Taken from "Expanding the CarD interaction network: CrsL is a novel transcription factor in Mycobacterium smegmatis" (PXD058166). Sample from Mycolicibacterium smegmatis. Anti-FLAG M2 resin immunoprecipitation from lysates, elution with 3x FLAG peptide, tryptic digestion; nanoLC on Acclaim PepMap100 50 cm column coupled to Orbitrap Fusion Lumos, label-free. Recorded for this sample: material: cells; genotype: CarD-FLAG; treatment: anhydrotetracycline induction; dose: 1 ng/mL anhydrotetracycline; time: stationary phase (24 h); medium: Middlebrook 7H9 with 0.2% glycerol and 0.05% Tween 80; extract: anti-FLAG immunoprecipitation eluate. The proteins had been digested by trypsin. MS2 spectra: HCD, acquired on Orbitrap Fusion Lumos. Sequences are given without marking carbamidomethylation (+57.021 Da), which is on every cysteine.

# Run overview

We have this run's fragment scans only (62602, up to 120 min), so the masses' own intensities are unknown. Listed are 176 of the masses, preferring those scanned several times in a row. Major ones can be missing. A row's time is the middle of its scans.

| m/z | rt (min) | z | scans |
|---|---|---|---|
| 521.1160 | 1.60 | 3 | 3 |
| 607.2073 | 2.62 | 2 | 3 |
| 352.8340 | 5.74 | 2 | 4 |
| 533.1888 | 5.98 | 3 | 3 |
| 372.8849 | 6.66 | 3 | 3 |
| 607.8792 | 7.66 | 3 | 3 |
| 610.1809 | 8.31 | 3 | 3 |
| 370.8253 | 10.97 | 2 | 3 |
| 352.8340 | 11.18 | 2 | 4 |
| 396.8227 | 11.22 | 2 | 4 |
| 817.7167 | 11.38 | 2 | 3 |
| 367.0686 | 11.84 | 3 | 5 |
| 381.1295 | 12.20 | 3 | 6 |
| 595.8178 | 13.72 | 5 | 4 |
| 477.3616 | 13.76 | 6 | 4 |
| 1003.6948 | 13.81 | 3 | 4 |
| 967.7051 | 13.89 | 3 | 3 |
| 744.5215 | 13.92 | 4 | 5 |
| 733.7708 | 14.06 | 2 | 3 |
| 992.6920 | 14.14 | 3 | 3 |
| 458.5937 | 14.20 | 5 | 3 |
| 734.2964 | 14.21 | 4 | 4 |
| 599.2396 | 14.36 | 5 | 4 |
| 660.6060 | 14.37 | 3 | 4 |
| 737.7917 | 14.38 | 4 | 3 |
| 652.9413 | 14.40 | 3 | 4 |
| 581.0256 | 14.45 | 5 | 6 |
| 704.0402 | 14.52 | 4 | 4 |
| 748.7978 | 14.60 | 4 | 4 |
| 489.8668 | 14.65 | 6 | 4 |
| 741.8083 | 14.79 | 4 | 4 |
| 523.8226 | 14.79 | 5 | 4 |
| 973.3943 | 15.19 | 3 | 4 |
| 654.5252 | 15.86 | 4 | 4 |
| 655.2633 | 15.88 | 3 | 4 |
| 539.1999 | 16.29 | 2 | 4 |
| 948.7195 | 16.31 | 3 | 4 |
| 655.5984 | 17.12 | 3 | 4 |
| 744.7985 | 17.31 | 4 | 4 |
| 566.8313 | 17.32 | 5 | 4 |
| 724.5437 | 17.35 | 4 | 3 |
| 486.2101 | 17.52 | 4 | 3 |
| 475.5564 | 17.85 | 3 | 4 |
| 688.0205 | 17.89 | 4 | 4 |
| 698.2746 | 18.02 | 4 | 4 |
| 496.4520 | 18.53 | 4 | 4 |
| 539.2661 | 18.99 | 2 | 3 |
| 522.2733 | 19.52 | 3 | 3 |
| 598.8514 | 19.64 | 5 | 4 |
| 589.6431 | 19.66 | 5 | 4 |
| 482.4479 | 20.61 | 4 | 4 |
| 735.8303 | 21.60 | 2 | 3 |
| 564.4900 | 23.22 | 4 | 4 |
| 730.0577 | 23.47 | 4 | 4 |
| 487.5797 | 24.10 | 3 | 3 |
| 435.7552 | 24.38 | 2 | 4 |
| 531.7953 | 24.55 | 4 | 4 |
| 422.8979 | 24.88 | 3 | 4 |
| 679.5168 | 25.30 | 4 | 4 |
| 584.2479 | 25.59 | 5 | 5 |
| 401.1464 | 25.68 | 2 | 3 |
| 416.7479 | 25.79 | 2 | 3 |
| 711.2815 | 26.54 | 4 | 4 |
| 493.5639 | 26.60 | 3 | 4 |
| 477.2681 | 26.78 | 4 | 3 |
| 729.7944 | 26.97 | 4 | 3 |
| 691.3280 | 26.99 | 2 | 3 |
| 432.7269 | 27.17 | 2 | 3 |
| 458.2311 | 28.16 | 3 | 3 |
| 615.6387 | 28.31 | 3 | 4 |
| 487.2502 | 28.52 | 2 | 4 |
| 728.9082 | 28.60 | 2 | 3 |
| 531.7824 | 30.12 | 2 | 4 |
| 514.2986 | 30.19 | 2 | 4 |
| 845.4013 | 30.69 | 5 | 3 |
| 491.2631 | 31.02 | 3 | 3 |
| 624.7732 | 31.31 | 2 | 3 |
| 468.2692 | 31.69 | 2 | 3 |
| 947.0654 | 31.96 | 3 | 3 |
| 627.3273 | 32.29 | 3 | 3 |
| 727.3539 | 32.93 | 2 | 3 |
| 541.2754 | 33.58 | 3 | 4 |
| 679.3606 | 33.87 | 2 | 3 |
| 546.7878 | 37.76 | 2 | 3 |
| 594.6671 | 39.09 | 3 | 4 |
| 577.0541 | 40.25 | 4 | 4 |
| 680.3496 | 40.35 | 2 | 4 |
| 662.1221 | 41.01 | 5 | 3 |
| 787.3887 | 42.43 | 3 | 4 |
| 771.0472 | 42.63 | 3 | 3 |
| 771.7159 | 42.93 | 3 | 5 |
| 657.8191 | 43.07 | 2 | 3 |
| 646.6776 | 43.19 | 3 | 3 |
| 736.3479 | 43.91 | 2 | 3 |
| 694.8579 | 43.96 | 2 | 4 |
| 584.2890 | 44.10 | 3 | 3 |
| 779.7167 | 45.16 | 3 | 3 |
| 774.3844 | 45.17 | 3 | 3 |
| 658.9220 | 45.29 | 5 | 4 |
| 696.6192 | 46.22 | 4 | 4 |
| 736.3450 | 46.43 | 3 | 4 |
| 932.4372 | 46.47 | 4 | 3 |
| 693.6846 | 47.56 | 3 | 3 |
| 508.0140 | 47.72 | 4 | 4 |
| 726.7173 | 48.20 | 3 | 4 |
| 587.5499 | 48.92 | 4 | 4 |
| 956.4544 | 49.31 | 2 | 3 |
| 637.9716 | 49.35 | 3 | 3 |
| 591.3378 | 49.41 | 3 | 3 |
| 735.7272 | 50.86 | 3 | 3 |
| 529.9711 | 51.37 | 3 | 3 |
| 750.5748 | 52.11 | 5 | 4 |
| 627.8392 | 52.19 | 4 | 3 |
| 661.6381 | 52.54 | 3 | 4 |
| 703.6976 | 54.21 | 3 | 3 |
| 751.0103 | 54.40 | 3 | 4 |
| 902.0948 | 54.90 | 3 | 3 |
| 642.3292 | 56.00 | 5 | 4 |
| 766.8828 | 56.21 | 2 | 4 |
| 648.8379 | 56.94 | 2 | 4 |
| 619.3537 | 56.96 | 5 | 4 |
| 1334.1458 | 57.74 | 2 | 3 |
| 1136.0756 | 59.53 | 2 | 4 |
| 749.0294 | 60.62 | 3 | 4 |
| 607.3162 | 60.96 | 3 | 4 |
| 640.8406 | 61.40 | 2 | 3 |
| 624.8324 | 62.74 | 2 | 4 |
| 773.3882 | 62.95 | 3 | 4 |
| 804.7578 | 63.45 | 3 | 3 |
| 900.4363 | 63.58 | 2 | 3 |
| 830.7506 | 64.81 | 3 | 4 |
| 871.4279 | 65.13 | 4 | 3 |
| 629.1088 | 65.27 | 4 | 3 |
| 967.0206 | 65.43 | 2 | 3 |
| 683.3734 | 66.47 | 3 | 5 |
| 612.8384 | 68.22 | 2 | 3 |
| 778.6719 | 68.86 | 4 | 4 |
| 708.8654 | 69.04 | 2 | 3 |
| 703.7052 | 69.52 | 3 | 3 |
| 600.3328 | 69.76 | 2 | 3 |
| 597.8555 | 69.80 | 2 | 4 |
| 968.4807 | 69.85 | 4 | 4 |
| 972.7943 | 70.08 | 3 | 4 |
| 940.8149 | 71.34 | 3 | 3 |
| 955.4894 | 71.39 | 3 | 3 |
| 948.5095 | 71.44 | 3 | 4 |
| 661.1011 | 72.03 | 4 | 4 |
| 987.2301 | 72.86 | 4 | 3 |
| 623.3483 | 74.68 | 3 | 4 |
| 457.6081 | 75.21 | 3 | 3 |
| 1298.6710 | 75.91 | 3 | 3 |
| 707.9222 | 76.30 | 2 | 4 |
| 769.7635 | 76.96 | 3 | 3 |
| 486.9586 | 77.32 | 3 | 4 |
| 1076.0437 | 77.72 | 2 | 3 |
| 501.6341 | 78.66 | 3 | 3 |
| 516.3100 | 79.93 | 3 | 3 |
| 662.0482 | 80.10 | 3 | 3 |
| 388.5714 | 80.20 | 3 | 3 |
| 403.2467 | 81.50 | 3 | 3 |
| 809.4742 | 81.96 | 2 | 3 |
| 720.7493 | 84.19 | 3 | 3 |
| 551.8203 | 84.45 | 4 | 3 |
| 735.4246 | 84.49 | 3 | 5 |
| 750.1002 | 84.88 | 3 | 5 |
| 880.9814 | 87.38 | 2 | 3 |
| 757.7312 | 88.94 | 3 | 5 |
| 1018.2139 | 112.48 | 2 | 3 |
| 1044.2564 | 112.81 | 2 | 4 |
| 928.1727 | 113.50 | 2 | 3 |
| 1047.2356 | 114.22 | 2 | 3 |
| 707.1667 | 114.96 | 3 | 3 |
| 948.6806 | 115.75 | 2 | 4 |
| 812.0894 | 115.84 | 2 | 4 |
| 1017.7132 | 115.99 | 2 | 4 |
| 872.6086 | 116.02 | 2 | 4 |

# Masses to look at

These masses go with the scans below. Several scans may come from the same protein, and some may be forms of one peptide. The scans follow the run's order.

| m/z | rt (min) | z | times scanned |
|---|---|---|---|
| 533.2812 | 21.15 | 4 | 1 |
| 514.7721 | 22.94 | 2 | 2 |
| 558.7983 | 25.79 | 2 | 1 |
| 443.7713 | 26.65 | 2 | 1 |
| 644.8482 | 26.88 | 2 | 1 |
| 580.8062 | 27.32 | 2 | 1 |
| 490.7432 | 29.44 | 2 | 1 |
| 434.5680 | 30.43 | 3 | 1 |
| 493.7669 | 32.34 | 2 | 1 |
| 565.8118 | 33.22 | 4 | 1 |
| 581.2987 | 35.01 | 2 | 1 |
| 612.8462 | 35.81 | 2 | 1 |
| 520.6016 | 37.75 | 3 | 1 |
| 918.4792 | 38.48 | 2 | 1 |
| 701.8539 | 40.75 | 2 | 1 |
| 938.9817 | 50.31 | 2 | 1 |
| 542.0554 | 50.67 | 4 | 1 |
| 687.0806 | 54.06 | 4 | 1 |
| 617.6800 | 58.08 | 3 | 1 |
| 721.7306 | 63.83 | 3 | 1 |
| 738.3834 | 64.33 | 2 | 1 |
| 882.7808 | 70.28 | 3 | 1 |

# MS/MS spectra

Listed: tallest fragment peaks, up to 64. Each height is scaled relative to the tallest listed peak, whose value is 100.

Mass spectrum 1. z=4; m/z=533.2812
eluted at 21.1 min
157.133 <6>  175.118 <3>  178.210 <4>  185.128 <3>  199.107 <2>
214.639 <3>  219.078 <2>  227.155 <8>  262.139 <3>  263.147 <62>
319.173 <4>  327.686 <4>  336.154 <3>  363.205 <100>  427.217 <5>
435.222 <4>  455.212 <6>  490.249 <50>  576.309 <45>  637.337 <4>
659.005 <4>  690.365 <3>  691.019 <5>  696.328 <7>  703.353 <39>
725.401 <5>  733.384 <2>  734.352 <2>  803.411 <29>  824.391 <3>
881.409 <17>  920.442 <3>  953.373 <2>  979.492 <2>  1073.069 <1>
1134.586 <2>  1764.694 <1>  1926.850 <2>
Ions assigned: 175.12 y(1) +R; 214.64 y(3)++ +RP; 327.69 y(5)++ +PE; 725.40 y(6) +A; 363.21 y(6)++; 576.31 y(10)++; 690.37 y(12)++ +LD; 803.41 y(14)++ +PE; 263.15 b(4)++; 979.49 b(8); 490.25 b(8)++; 703.35 b(12)++; 637.34 y(5)-NH3; 319.17 y(5)-NH3++; 1134.59 y(10)-NH3; 734.35 b(6)-NH3; 199.11 int. PT; 427.22 int. LDPT; 455.21 int. DPEL
Potential peptides:
1) RPRDPELDPTLDAPERPR (strong, 90%)
From: DUF6542 domain-containing protein (MSMEI_5086, I7FJM2)

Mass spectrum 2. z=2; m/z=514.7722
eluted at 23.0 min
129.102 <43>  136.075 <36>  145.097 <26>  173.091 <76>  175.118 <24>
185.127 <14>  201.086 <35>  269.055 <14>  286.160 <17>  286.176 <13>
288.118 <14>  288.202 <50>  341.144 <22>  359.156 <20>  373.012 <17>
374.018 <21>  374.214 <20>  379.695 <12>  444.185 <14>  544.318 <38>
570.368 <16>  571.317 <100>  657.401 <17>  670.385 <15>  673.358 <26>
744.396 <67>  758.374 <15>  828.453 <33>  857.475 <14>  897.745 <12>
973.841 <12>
Ions assigned: 175.12 y(1) +R; 288.20 y(2) +L; 571.32 y(5) +PAD; 286.16 y(5)++; 670.39 y(6) +V; 828.45 y(8) +SA; 201.09 b(2) +AE; 288.12 b(3) +S; 359.16 b(4) +A; 341.14 b(4)-H2O; 173.09 a(2)
Potential peptides:
1) AESAVPADLR (very strong, 99%)
From: DUF6542 domain-containing protein (MSMEI_5086, I7FJM2)

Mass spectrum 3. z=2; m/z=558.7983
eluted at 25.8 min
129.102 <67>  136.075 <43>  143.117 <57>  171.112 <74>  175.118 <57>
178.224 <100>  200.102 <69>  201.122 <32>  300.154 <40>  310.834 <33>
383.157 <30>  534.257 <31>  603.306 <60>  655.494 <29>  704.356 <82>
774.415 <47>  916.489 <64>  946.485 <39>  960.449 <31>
Ions assigned: 175.12 y(1) +R; 603.31 y(5); 704.36 y(6) +T; 946.49 y(8) +EL; 171.11 b(2) +VA; 300.15 b(3) +E; 143.12 a(2)
Potential peptides:
1) VAELTAEVER (very strong, 99%)
From: Transcriptional regulator, MerR family protein (MSMEG_0713, A0QQD1)

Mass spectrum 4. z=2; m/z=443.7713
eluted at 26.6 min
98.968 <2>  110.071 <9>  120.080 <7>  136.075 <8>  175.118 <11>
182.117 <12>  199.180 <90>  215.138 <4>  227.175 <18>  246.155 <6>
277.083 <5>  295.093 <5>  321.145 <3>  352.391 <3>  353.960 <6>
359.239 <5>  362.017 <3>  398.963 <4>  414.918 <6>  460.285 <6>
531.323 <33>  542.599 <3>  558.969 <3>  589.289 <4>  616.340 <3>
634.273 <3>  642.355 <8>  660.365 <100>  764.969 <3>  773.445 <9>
Ions assigned: 175.12 y(1) +R; 246.16 y(2) +A; 359.24 y(3) +L; 460.29 y(4) +T; 531.32 y(5) +A; 660.37 y(6) +E; 773.45 y(7) +I; 227.18 b(2) +LI; 642.36 y(6)-H2O; 199.18 a(2); 215.14 int. TL
Potential peptides:
1) LIEATLAR (very strong, 99%)
From: Polyketide synthase (pks, Q3L885)

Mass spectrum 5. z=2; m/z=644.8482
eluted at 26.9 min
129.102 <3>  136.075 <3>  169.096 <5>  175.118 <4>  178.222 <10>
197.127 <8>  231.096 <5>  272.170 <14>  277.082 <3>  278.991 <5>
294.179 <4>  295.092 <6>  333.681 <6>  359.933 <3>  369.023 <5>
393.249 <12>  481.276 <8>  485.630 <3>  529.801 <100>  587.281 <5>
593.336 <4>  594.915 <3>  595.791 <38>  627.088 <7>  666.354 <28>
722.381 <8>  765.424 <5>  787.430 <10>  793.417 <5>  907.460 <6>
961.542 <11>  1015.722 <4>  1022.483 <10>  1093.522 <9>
Ions assigned: 175.12 y(1) +R; 272.17 y(2) +P; 666.35 y(6); 333.68 y(6)++; 765.42 y(7) +V; 961.54 y(9) +PV; 481.28 y(9)++; 529.80 y(10)++ +P; 231.10 b(2) +TE; 169.10 int. PA; 294.18 int. PPV; 393.25 int. PPVV
Potential peptides:
1) TEPPVVPPAEPR (very strong, 99%)
From: DUF6542 domain-containing protein (MSMEI_5086, I7FJM2)
Probably co-isolated: VPADNAEYVGVR (2+), giving 197.13 b(2); 593.34 y(5); 722.38 y(6); 793.42 y(7); 907.46 y(8); 1022.48 y(9); 1093.52 y(10)

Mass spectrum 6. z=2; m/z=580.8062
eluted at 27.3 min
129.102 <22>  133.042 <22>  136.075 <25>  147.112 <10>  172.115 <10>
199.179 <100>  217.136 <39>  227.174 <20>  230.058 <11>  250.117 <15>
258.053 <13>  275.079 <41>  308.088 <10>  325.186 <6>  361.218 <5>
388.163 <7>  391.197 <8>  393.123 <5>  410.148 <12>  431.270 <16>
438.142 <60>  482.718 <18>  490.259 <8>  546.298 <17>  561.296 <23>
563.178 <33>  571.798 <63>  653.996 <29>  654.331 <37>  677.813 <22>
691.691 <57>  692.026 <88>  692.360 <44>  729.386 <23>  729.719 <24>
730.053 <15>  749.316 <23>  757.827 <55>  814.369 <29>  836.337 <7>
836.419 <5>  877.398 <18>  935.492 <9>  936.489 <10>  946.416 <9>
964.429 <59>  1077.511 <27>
Ions assigned: 361.22 y(3) +SVR; 490.26 y(4) +E; 561.30 y(5) +A; 836.42 y(7) +QF; 935.49 y(8) +V; 325.19 b(3) +QPV; 571.80 p-H2O++; 936.49 y(8) isotope
Potential peptides:
1) QPVQFAESVR (strong, 90%)
From: Polyketide synthase (pks, Q3L885)
Probably co-isolated: ILCNYLSTDDDRQK (3+), giving 147.11 y(1); 227.17 b(2); 431.27 y(3); 546.30 y(4); 877.40 y(7); 964.43 y(8); 1077.51 y(9)

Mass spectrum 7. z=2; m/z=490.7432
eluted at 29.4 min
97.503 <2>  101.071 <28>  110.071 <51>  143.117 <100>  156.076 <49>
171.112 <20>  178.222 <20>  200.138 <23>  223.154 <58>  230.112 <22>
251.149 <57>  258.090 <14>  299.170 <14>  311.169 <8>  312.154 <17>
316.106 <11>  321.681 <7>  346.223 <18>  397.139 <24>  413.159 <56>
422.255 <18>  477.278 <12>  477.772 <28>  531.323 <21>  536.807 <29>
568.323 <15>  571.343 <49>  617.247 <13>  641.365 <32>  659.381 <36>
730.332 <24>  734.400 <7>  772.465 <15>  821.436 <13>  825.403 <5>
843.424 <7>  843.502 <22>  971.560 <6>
Ions assigned: 156.08 y(1) +H; 316.11 y(2) +C; 413.16 y(3) +P; 617.25 y(5) +GF; 730.33 y(6) +L; 251.15 b(2) +HL; 568.32 b(5) +LGF; 825.40 b(7) +PC; 346.22 b(3)-H2O; 223.15 a(2); 110.07 imm. H
Potential peptides:
1) HLLGFPCH (very strong, 99%)
From: Cobalt transporter subunit (CbtB) (MSMEG_6090, A0R573)
Probably co-isolated: GIQVTQAIQEVKR (3+), giving 171.11 b(2); 299.17 b(3); 531.32 y(4); 659.38 y(5); 772.47 y(6); 843.50 y(7); 971.56 y(8)

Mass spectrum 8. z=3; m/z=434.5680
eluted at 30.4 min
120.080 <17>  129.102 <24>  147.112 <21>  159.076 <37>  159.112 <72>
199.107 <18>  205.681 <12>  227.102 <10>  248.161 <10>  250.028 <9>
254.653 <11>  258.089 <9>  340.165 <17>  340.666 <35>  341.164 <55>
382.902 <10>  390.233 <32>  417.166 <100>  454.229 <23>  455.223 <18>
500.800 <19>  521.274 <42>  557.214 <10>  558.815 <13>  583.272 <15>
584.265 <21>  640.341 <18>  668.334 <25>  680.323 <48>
Ions assigned: 147.11 y(1) +K; 390.23 y(4) +GSV; 521.27 y(5) +M; 500.80 y(9)++; 668.33 b(6); 129.10 y(1)-H2O; 159.08 a(2); 640.34 a(6)
Potential peptides:
1) DADRPLLMGSVK (strong, 90%)
From: Polyketide synthase (pks, Q3L885)

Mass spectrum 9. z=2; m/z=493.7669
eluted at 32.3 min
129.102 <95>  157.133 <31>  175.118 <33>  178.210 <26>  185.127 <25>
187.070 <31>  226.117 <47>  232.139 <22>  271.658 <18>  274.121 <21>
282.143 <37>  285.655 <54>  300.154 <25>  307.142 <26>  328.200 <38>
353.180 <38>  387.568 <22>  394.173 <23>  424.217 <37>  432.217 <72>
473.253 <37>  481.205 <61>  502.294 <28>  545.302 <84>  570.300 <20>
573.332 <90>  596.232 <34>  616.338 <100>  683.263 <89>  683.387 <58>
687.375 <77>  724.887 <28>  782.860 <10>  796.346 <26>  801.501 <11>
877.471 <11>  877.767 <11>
Ions assigned: 175.12 y(1) +R; 232.14 y(2) +G; 432.22 y(4) +AE; 545.30 y(5) +L; 616.34 y(6) +A; 687.38 y(7) +A; 187.07 b(2) +EG; 300.15 b(3) +L; 282.14 b(3)-H2O; 353.18 b(4)-H2O; 424.22 b(5)-H2O
Potential peptides:
1) EGLAALAEGR (very strong, 99%)
From: Polyketide synthase (pks, Q3L885)
Probably co-isolated: CLKAPILSDSSCK (3+), giving 274.12 b(2); 307.14 y(2); 394.17 y(3); 473.25 b(4); 481.21 y(4); 570.30 b(5); 596.23 y(5); 683.26 y(6); 683.39 b(6); 796.35 y(7)

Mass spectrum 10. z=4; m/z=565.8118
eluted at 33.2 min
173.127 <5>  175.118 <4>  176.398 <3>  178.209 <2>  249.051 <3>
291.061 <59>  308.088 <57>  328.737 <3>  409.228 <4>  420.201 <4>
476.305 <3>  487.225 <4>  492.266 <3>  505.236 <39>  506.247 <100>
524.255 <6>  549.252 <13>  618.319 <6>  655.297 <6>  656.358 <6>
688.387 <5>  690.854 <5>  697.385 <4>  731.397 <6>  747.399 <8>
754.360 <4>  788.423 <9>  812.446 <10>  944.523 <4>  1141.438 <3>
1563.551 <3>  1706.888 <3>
Ions assigned: 175.12 y(1) +R; 409.23 y(3) +HP; 524.26 y(4) +D; 655.30 y(5) +M; 754.36 y(6) +V; 492.27 b(9)++; 697.39 b(13)++; 506.25 y(4)-H2O; 688.39 b(13)-H2O++
Potential peptides:
1) RIEQGVGKDIPVTLVMDHPR (strong, 90%)
From: Polyketide synthase (pks, Q3L885)

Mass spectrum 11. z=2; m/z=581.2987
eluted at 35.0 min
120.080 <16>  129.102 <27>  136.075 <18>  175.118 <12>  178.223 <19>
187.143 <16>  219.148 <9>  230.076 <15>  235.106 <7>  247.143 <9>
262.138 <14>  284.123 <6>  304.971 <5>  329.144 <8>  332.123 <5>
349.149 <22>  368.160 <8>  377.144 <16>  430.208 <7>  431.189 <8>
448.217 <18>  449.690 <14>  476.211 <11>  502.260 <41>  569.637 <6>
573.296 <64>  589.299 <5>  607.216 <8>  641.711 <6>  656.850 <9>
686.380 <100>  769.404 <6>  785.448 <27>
Ions assigned: 175.12 y(1) +R; 502.26 y(4) +PTE; 573.30 y(5) +A; 686.38 y(6) +L; 785.45 y(7) +V; 230.08 b(3) +GGD; 377.14 b(4) +F; 476.21 b(5) +V; 589.30 b(6) +L; 349.15 a(4); 448.22 a(5); 219.15 int. FV-CO; 247.14 int. FV; 120.08 imm. F
Potential peptides:
1) GGDFVLAPTER (very strong, 99%)
From: Polyketide synthase (pks, Q3L885)

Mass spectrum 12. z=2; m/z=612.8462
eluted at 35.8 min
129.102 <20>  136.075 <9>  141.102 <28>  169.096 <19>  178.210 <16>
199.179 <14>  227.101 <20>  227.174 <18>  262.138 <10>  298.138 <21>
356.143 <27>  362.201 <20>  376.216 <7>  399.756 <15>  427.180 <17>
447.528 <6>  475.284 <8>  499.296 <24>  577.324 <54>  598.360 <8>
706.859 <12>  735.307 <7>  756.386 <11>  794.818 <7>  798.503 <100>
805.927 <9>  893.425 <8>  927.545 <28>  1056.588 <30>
Ions assigned: 362.20 y(4); 475.28 y(5) +I; 798.50 y(8) +PLL; 399.76 y(8)++; 927.55 y(9) +E; 1056.59 y(10) +E; 577.32 y(11)++ +P; 169.10 b(2) +AP; 298.14 b(3) +E; 427.18 b(4) +E; 129.10 y(1)-H2O; 141.10 a(2); 199.18 int. LL-CO; 227.10 int. PE; 227.17 int. LL; 356.14 int. PEE
Potential peptides:
1) APEEPLLIGSAK (very strong, 99%)
From: Polyketide synthase (pks, Q3L885)

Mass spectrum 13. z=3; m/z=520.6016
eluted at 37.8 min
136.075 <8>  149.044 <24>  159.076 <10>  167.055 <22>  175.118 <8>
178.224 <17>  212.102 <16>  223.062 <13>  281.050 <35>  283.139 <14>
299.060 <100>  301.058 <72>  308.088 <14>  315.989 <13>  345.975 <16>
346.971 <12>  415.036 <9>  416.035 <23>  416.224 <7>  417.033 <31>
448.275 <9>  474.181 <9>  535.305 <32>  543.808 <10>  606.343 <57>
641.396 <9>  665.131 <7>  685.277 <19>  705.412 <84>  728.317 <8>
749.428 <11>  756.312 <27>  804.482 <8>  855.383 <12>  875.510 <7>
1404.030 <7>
Ions assigned: 448.28 y(4); 535.31 y(5) +S; 606.34 y(6) +A; 705.41 y(7) +V; 804.48 y(8) +V; 875.51 y(9) +A; 543.81 y(11)++ +PN; 159.08 b(2) +AS; 474.18 b(5) +DEA; 685.28 b(7) +PN; 756.31 b(8) +A; 855.38 b(9) +V; 728.32 a(8); 283.14 int. APN
Potential peptides:
1) ASDEAPNAVVASITSK (very strong, 99%)
From: DUF6542 domain-containing protein (MSMEI_5086, I7FJM2)

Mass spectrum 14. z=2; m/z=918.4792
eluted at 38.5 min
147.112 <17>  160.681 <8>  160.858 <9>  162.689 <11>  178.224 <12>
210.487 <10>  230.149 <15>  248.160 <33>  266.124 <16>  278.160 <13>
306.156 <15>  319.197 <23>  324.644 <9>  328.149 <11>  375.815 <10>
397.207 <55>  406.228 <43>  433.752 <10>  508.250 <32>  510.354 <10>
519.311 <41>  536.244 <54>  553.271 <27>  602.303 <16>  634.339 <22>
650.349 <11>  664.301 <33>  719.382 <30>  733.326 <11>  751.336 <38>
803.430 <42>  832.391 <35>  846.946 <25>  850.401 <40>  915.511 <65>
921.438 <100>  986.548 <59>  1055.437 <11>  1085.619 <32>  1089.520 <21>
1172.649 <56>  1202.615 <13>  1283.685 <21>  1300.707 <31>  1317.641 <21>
Ions assigned: 147.11 y(1) +K; 248.16 y(2) +T; 319.20 y(3) +A; 406.23 y(4) +S; 519.31 y(5) +L; 634.34 y(6) +D; 915.51 y(9) +PAL; 986.55 y(10) +A; 1085.62 y(11) +V; 1172.65 y(12) +S; 1300.71 y(13) +Q; 719.38 y(14)++ +H; 803.43 y(16)++ +PA; 846.95 y(17)++ +S; 328.15 b(3) +(+42.01)-TSP; 536.24 b(5) +AH; 664.30 b(6) +Q; 751.34 b(7) +S; 850.40 b(8) +V; 921.44 b(9) +A; 1089.52 b(11) +PA; 1202.62 b(12) +L; 1317.64 b(13) +D; 230.15 y(2)-H2O; 1283.69 y(13)-NH3; 733.33 b(7)-H2O; 832.39 b(8)-H2O; 508.25 a(5); 266.12 int. HQ; 306.16 int. PAH; 397.21 int. PALD
Potential peptides:
1) (+42.01)-TSPAHQSVAPALDLSATK (very strong, 99%)
From: Cobalt transporter subunit (CbtB) (MSMEG_6090, A0R573)

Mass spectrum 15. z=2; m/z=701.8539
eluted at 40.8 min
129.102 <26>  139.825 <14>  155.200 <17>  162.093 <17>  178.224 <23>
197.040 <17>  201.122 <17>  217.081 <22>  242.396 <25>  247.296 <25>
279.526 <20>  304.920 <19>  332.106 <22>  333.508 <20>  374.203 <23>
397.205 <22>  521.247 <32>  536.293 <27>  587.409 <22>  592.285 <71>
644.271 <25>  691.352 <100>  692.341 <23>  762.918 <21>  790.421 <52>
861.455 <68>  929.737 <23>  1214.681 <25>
Ions assigned: 521.25 y(4); 592.29 y(5) +A; 691.35 y(6) +V; 790.42 y(7) +V; 861.46 y(8) +A; 536.29 y(10)++ +PI; 217.08 b(2) +TD; 332.11 b(3) +D; 397.21 int. DPIA
Potential peptides:
1) TDDPIAVVAVSCR (very strong, 99%)
From: Polyketide synthase (pks, Q3L885)

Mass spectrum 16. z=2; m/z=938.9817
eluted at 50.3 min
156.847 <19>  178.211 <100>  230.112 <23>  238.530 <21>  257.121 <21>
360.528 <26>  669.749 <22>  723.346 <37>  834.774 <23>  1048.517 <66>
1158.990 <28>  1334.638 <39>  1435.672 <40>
Ions assigned: 723.35 y(5); 1048.52 y(8) +PLD; 1334.64 y(11) +GQT; 1435.67 y(12) +T; 230.11 b(3) +TGA
Potential peptides:
1) TGAVLTGQTPLDAQYWR (strong, 90%)
From: Polyketide synthase (pks, Q3L885)

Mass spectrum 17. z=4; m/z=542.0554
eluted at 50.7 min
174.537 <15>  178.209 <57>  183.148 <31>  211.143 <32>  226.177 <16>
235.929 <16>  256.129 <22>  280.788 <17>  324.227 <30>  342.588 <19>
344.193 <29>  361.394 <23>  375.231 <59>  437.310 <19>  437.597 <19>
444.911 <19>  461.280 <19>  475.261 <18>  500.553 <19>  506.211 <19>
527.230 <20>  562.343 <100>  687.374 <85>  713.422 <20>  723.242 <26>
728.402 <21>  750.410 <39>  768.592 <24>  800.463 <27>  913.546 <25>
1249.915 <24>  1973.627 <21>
Ions assigned: 461.28 y(4); 687.37 y(6) +PE; 344.19 y(6)++; 800.46 y(7) +L; 913.55 y(8) +I; 562.34 y(10)++ +PI; 375.23 y(10)+++; 750.41 b(6); 183.15 int. PI-CO; 211.14 int. PI; 324.23 int. PII; 437.31 int. PIIL
Potential peptides:
1) LKDVFFYEPIILPEKASR (strong, 90%)
From: Polyketide synthase (pks, Q3L885)

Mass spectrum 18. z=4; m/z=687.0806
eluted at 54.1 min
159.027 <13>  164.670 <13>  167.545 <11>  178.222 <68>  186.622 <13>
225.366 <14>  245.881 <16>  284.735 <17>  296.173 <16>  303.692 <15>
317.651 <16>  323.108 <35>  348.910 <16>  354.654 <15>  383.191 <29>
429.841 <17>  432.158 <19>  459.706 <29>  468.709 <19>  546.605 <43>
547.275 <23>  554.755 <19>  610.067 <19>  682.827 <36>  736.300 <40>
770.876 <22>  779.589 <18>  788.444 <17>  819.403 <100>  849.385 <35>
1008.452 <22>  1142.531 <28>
Ions assigned: 1142.53 y(11); 770.88 y(15)++; 819.40 y(16)++ +P; 546.61 y(16)+++; 736.30 b(5); 849.39 b(6) +L; 468.71 b(7)++ +S; 554.76 b(9)++ +AT; 459.71 b(7)-H2O++; 682.83 p-NH3++++; 383.19 int. PGLD
Potential peptides:
1) RYDDWLSATPGLDIADVCHTAGVGR (strong, 90%)
From: Polyketide synthase (pks, Q3L885)

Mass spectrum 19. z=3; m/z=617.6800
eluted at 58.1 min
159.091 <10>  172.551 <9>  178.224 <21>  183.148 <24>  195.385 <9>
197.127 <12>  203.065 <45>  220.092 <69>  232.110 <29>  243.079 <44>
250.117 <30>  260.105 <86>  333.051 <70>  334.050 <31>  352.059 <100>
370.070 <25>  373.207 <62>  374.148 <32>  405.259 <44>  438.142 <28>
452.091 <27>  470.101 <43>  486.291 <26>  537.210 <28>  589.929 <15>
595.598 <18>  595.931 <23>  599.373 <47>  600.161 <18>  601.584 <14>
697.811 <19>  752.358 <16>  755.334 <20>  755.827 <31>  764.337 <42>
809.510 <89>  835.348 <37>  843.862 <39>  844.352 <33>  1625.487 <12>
Relative to scan 17, this peptide measures about 314.17 Da lighter. Shifted by that mass, divided by the ion's charge: that scan's y(6) to 373.21 (y(3) here), y(7) to 486.29 (y(4) here), y(8) to 599.37 (y(5) here), y(10)++ to 405.26 (y(7)++ here).
Ions assigned: 373.21 y(3) +PEK; 486.29 y(4) +L; 599.37 y(5) +I; 809.51 y(7) +PI; 405.26 y(7)++
Potential peptides:
1) LKDVFFYEPIILPEK (strong, 90%)
From: Polyketide synthase (pks, Q3L885)

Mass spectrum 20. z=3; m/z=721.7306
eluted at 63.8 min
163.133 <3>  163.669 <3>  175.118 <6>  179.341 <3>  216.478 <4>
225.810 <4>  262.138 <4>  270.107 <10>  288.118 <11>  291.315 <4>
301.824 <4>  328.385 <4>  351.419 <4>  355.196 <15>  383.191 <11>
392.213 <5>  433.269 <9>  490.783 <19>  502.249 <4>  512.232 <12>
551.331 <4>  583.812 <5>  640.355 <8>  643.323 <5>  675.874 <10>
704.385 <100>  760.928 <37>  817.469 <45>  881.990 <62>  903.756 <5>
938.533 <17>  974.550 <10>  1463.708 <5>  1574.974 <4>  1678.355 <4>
Ions assigned: 175.12 y(1) +R; 433.27 y(8)++; 490.78 y(9)++ +D; 583.81 y(11)++ +AD; 640.36 y(12)++ +L; 675.87 y(13)++ +A; 704.39 y(14)++ +G; 760.93 y(15)++ +L; 817.47 y(16)++ +L; 881.99 y(17)++ +E; 938.53 y(18)++ +I; 288.12 b(3) +ESA; 643.32 b(6) +IEL; 270.11 b(3)-H2O; 383.19 b(4)-H2O; 512.23 b(5)-H2O
Potential peptides:
1) ESAIELLGALADDRPAPGLVR (very strong, 99%)
From: Polyketide synthase (pks, Q3L885)

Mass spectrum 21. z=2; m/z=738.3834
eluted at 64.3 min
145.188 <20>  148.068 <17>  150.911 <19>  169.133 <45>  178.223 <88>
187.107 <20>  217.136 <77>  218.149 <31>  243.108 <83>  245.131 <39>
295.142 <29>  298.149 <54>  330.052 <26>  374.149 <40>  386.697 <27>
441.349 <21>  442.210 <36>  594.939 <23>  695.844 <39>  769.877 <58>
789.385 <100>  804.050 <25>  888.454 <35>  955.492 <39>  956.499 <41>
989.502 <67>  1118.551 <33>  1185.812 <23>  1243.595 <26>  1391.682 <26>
Ions assigned: 789.39 y(6); 888.45 y(7) +V; 989.50 y(8) +T; 1118.55 y(9) +E; 245.13 b(2) +LM; 217.14 a(2)
Potential peptides:
1) LMLETVWEGLER (strong, 90%)
From: Polyketide synthase (pks, Q3L885)

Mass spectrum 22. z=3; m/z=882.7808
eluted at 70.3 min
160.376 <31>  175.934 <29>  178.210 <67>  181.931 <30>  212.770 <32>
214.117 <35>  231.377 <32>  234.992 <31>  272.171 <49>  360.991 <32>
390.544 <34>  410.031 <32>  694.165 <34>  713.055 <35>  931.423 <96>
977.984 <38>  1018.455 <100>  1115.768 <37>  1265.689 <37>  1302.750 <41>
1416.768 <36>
Ions assigned: 272.17 y(2) +PR; 931.42 y(8); 1018.46 y(9) +S; 214.12 b(3) +AAA
Potential peptides:
1) AAALELPHIWGGLADLSGADTEWPR (weak, 60%)
From: Polyketide synthase (pks, Q3L885), if the peptide is right

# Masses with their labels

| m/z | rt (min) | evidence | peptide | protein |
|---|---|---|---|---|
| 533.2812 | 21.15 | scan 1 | RPRDPELDPTLDAPERPR | DUF6542 domain-containing protein (I7FJM2) |
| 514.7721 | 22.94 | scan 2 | AESAVPADLR | DUF6542 domain-containing protein (I7FJM2) |
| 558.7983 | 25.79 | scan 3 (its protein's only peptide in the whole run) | VAELTAEVER | Transcriptional regulator, MerR family protein (A0QQD1) (rests on one peptide) |
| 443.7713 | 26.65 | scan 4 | LIEATLAR | pks |
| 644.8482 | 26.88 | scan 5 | TEPPVVPPAEPR | DUF6542 domain-containing protein (I7FJM2) |
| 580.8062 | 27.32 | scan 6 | QPVQFAESVR | pks |
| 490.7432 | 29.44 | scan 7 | HLLGFPCH | Cobalt transporter subunit (CbtB) (A0R573) |
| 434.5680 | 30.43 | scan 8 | DADRPLLMGSVK | pks |
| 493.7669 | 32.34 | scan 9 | EGLAALAEGR | pks |
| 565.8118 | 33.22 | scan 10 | RIEQGVGKDIPVTLVMDHPR | pks |
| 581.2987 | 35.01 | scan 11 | GGDFVLAPTER | pks |
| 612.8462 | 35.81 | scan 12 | APEEPLLIGSAK | pks |
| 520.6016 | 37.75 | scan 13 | ASDEAPNAVVASITSK | DUF6542 domain-containing protein (I7FJM2) |
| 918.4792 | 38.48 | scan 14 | (+42.01)-TSPAHQSVAPALDLSATK | Cobalt transporter subunit (CbtB) (A0R573) |
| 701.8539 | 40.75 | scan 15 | TDDPIAVVAVSCR | pks |
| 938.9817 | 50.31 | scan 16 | TGAVLTGQTPLDAQYWR | pks |
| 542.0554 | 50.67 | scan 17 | LKDVFFYEPIILPEKASR | pks |
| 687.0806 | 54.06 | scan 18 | RYDDWLSATPGLDIADVCHTAGVGR | pks |
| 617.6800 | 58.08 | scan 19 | LKDVFFYEPIILPEK | pks |
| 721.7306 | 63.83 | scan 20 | ESAIELLGALADDRPAPGLVR | pks |
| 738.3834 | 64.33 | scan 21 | LMLETVWEGLER | pks |
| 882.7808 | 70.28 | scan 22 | AAALELPHIWGGLADLSGADTEWPR (uncertain) | pks, if the peptide is right |

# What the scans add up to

- Scans 1, 2, 5 and 13: 4 peptides of DUF6542 domain-containing protein (MSMEI_5086, I7FJM2). These scans cover residues 6-15, 162-177, 256-273 and 280-291 of its 391 residues.
- Scans 4, 6, 8, 9, 10, 11, 12, 15, 16, 17, 18, 19, 20 and 21: 14 peptides of Polyketide synthase (pks, Q3L885). These scans cover residues 343-354, 514-534, 1508-1527, 1558-1570, 1650-1661, 1845-1852, 1890-1901, 2030-2054, 2073-2082, 2325-2341, 2346-2355, 2518-2535 and 2967-2977 of its 3652 residues. Scan 22 may belong here too.
- Scans 7 and 14: 2 peptides of Cobalt transporter subunit (CbtB) (MSMEG_6090, A0R573). These scans cover residues 2-19 and 63-70 of its 70 residues.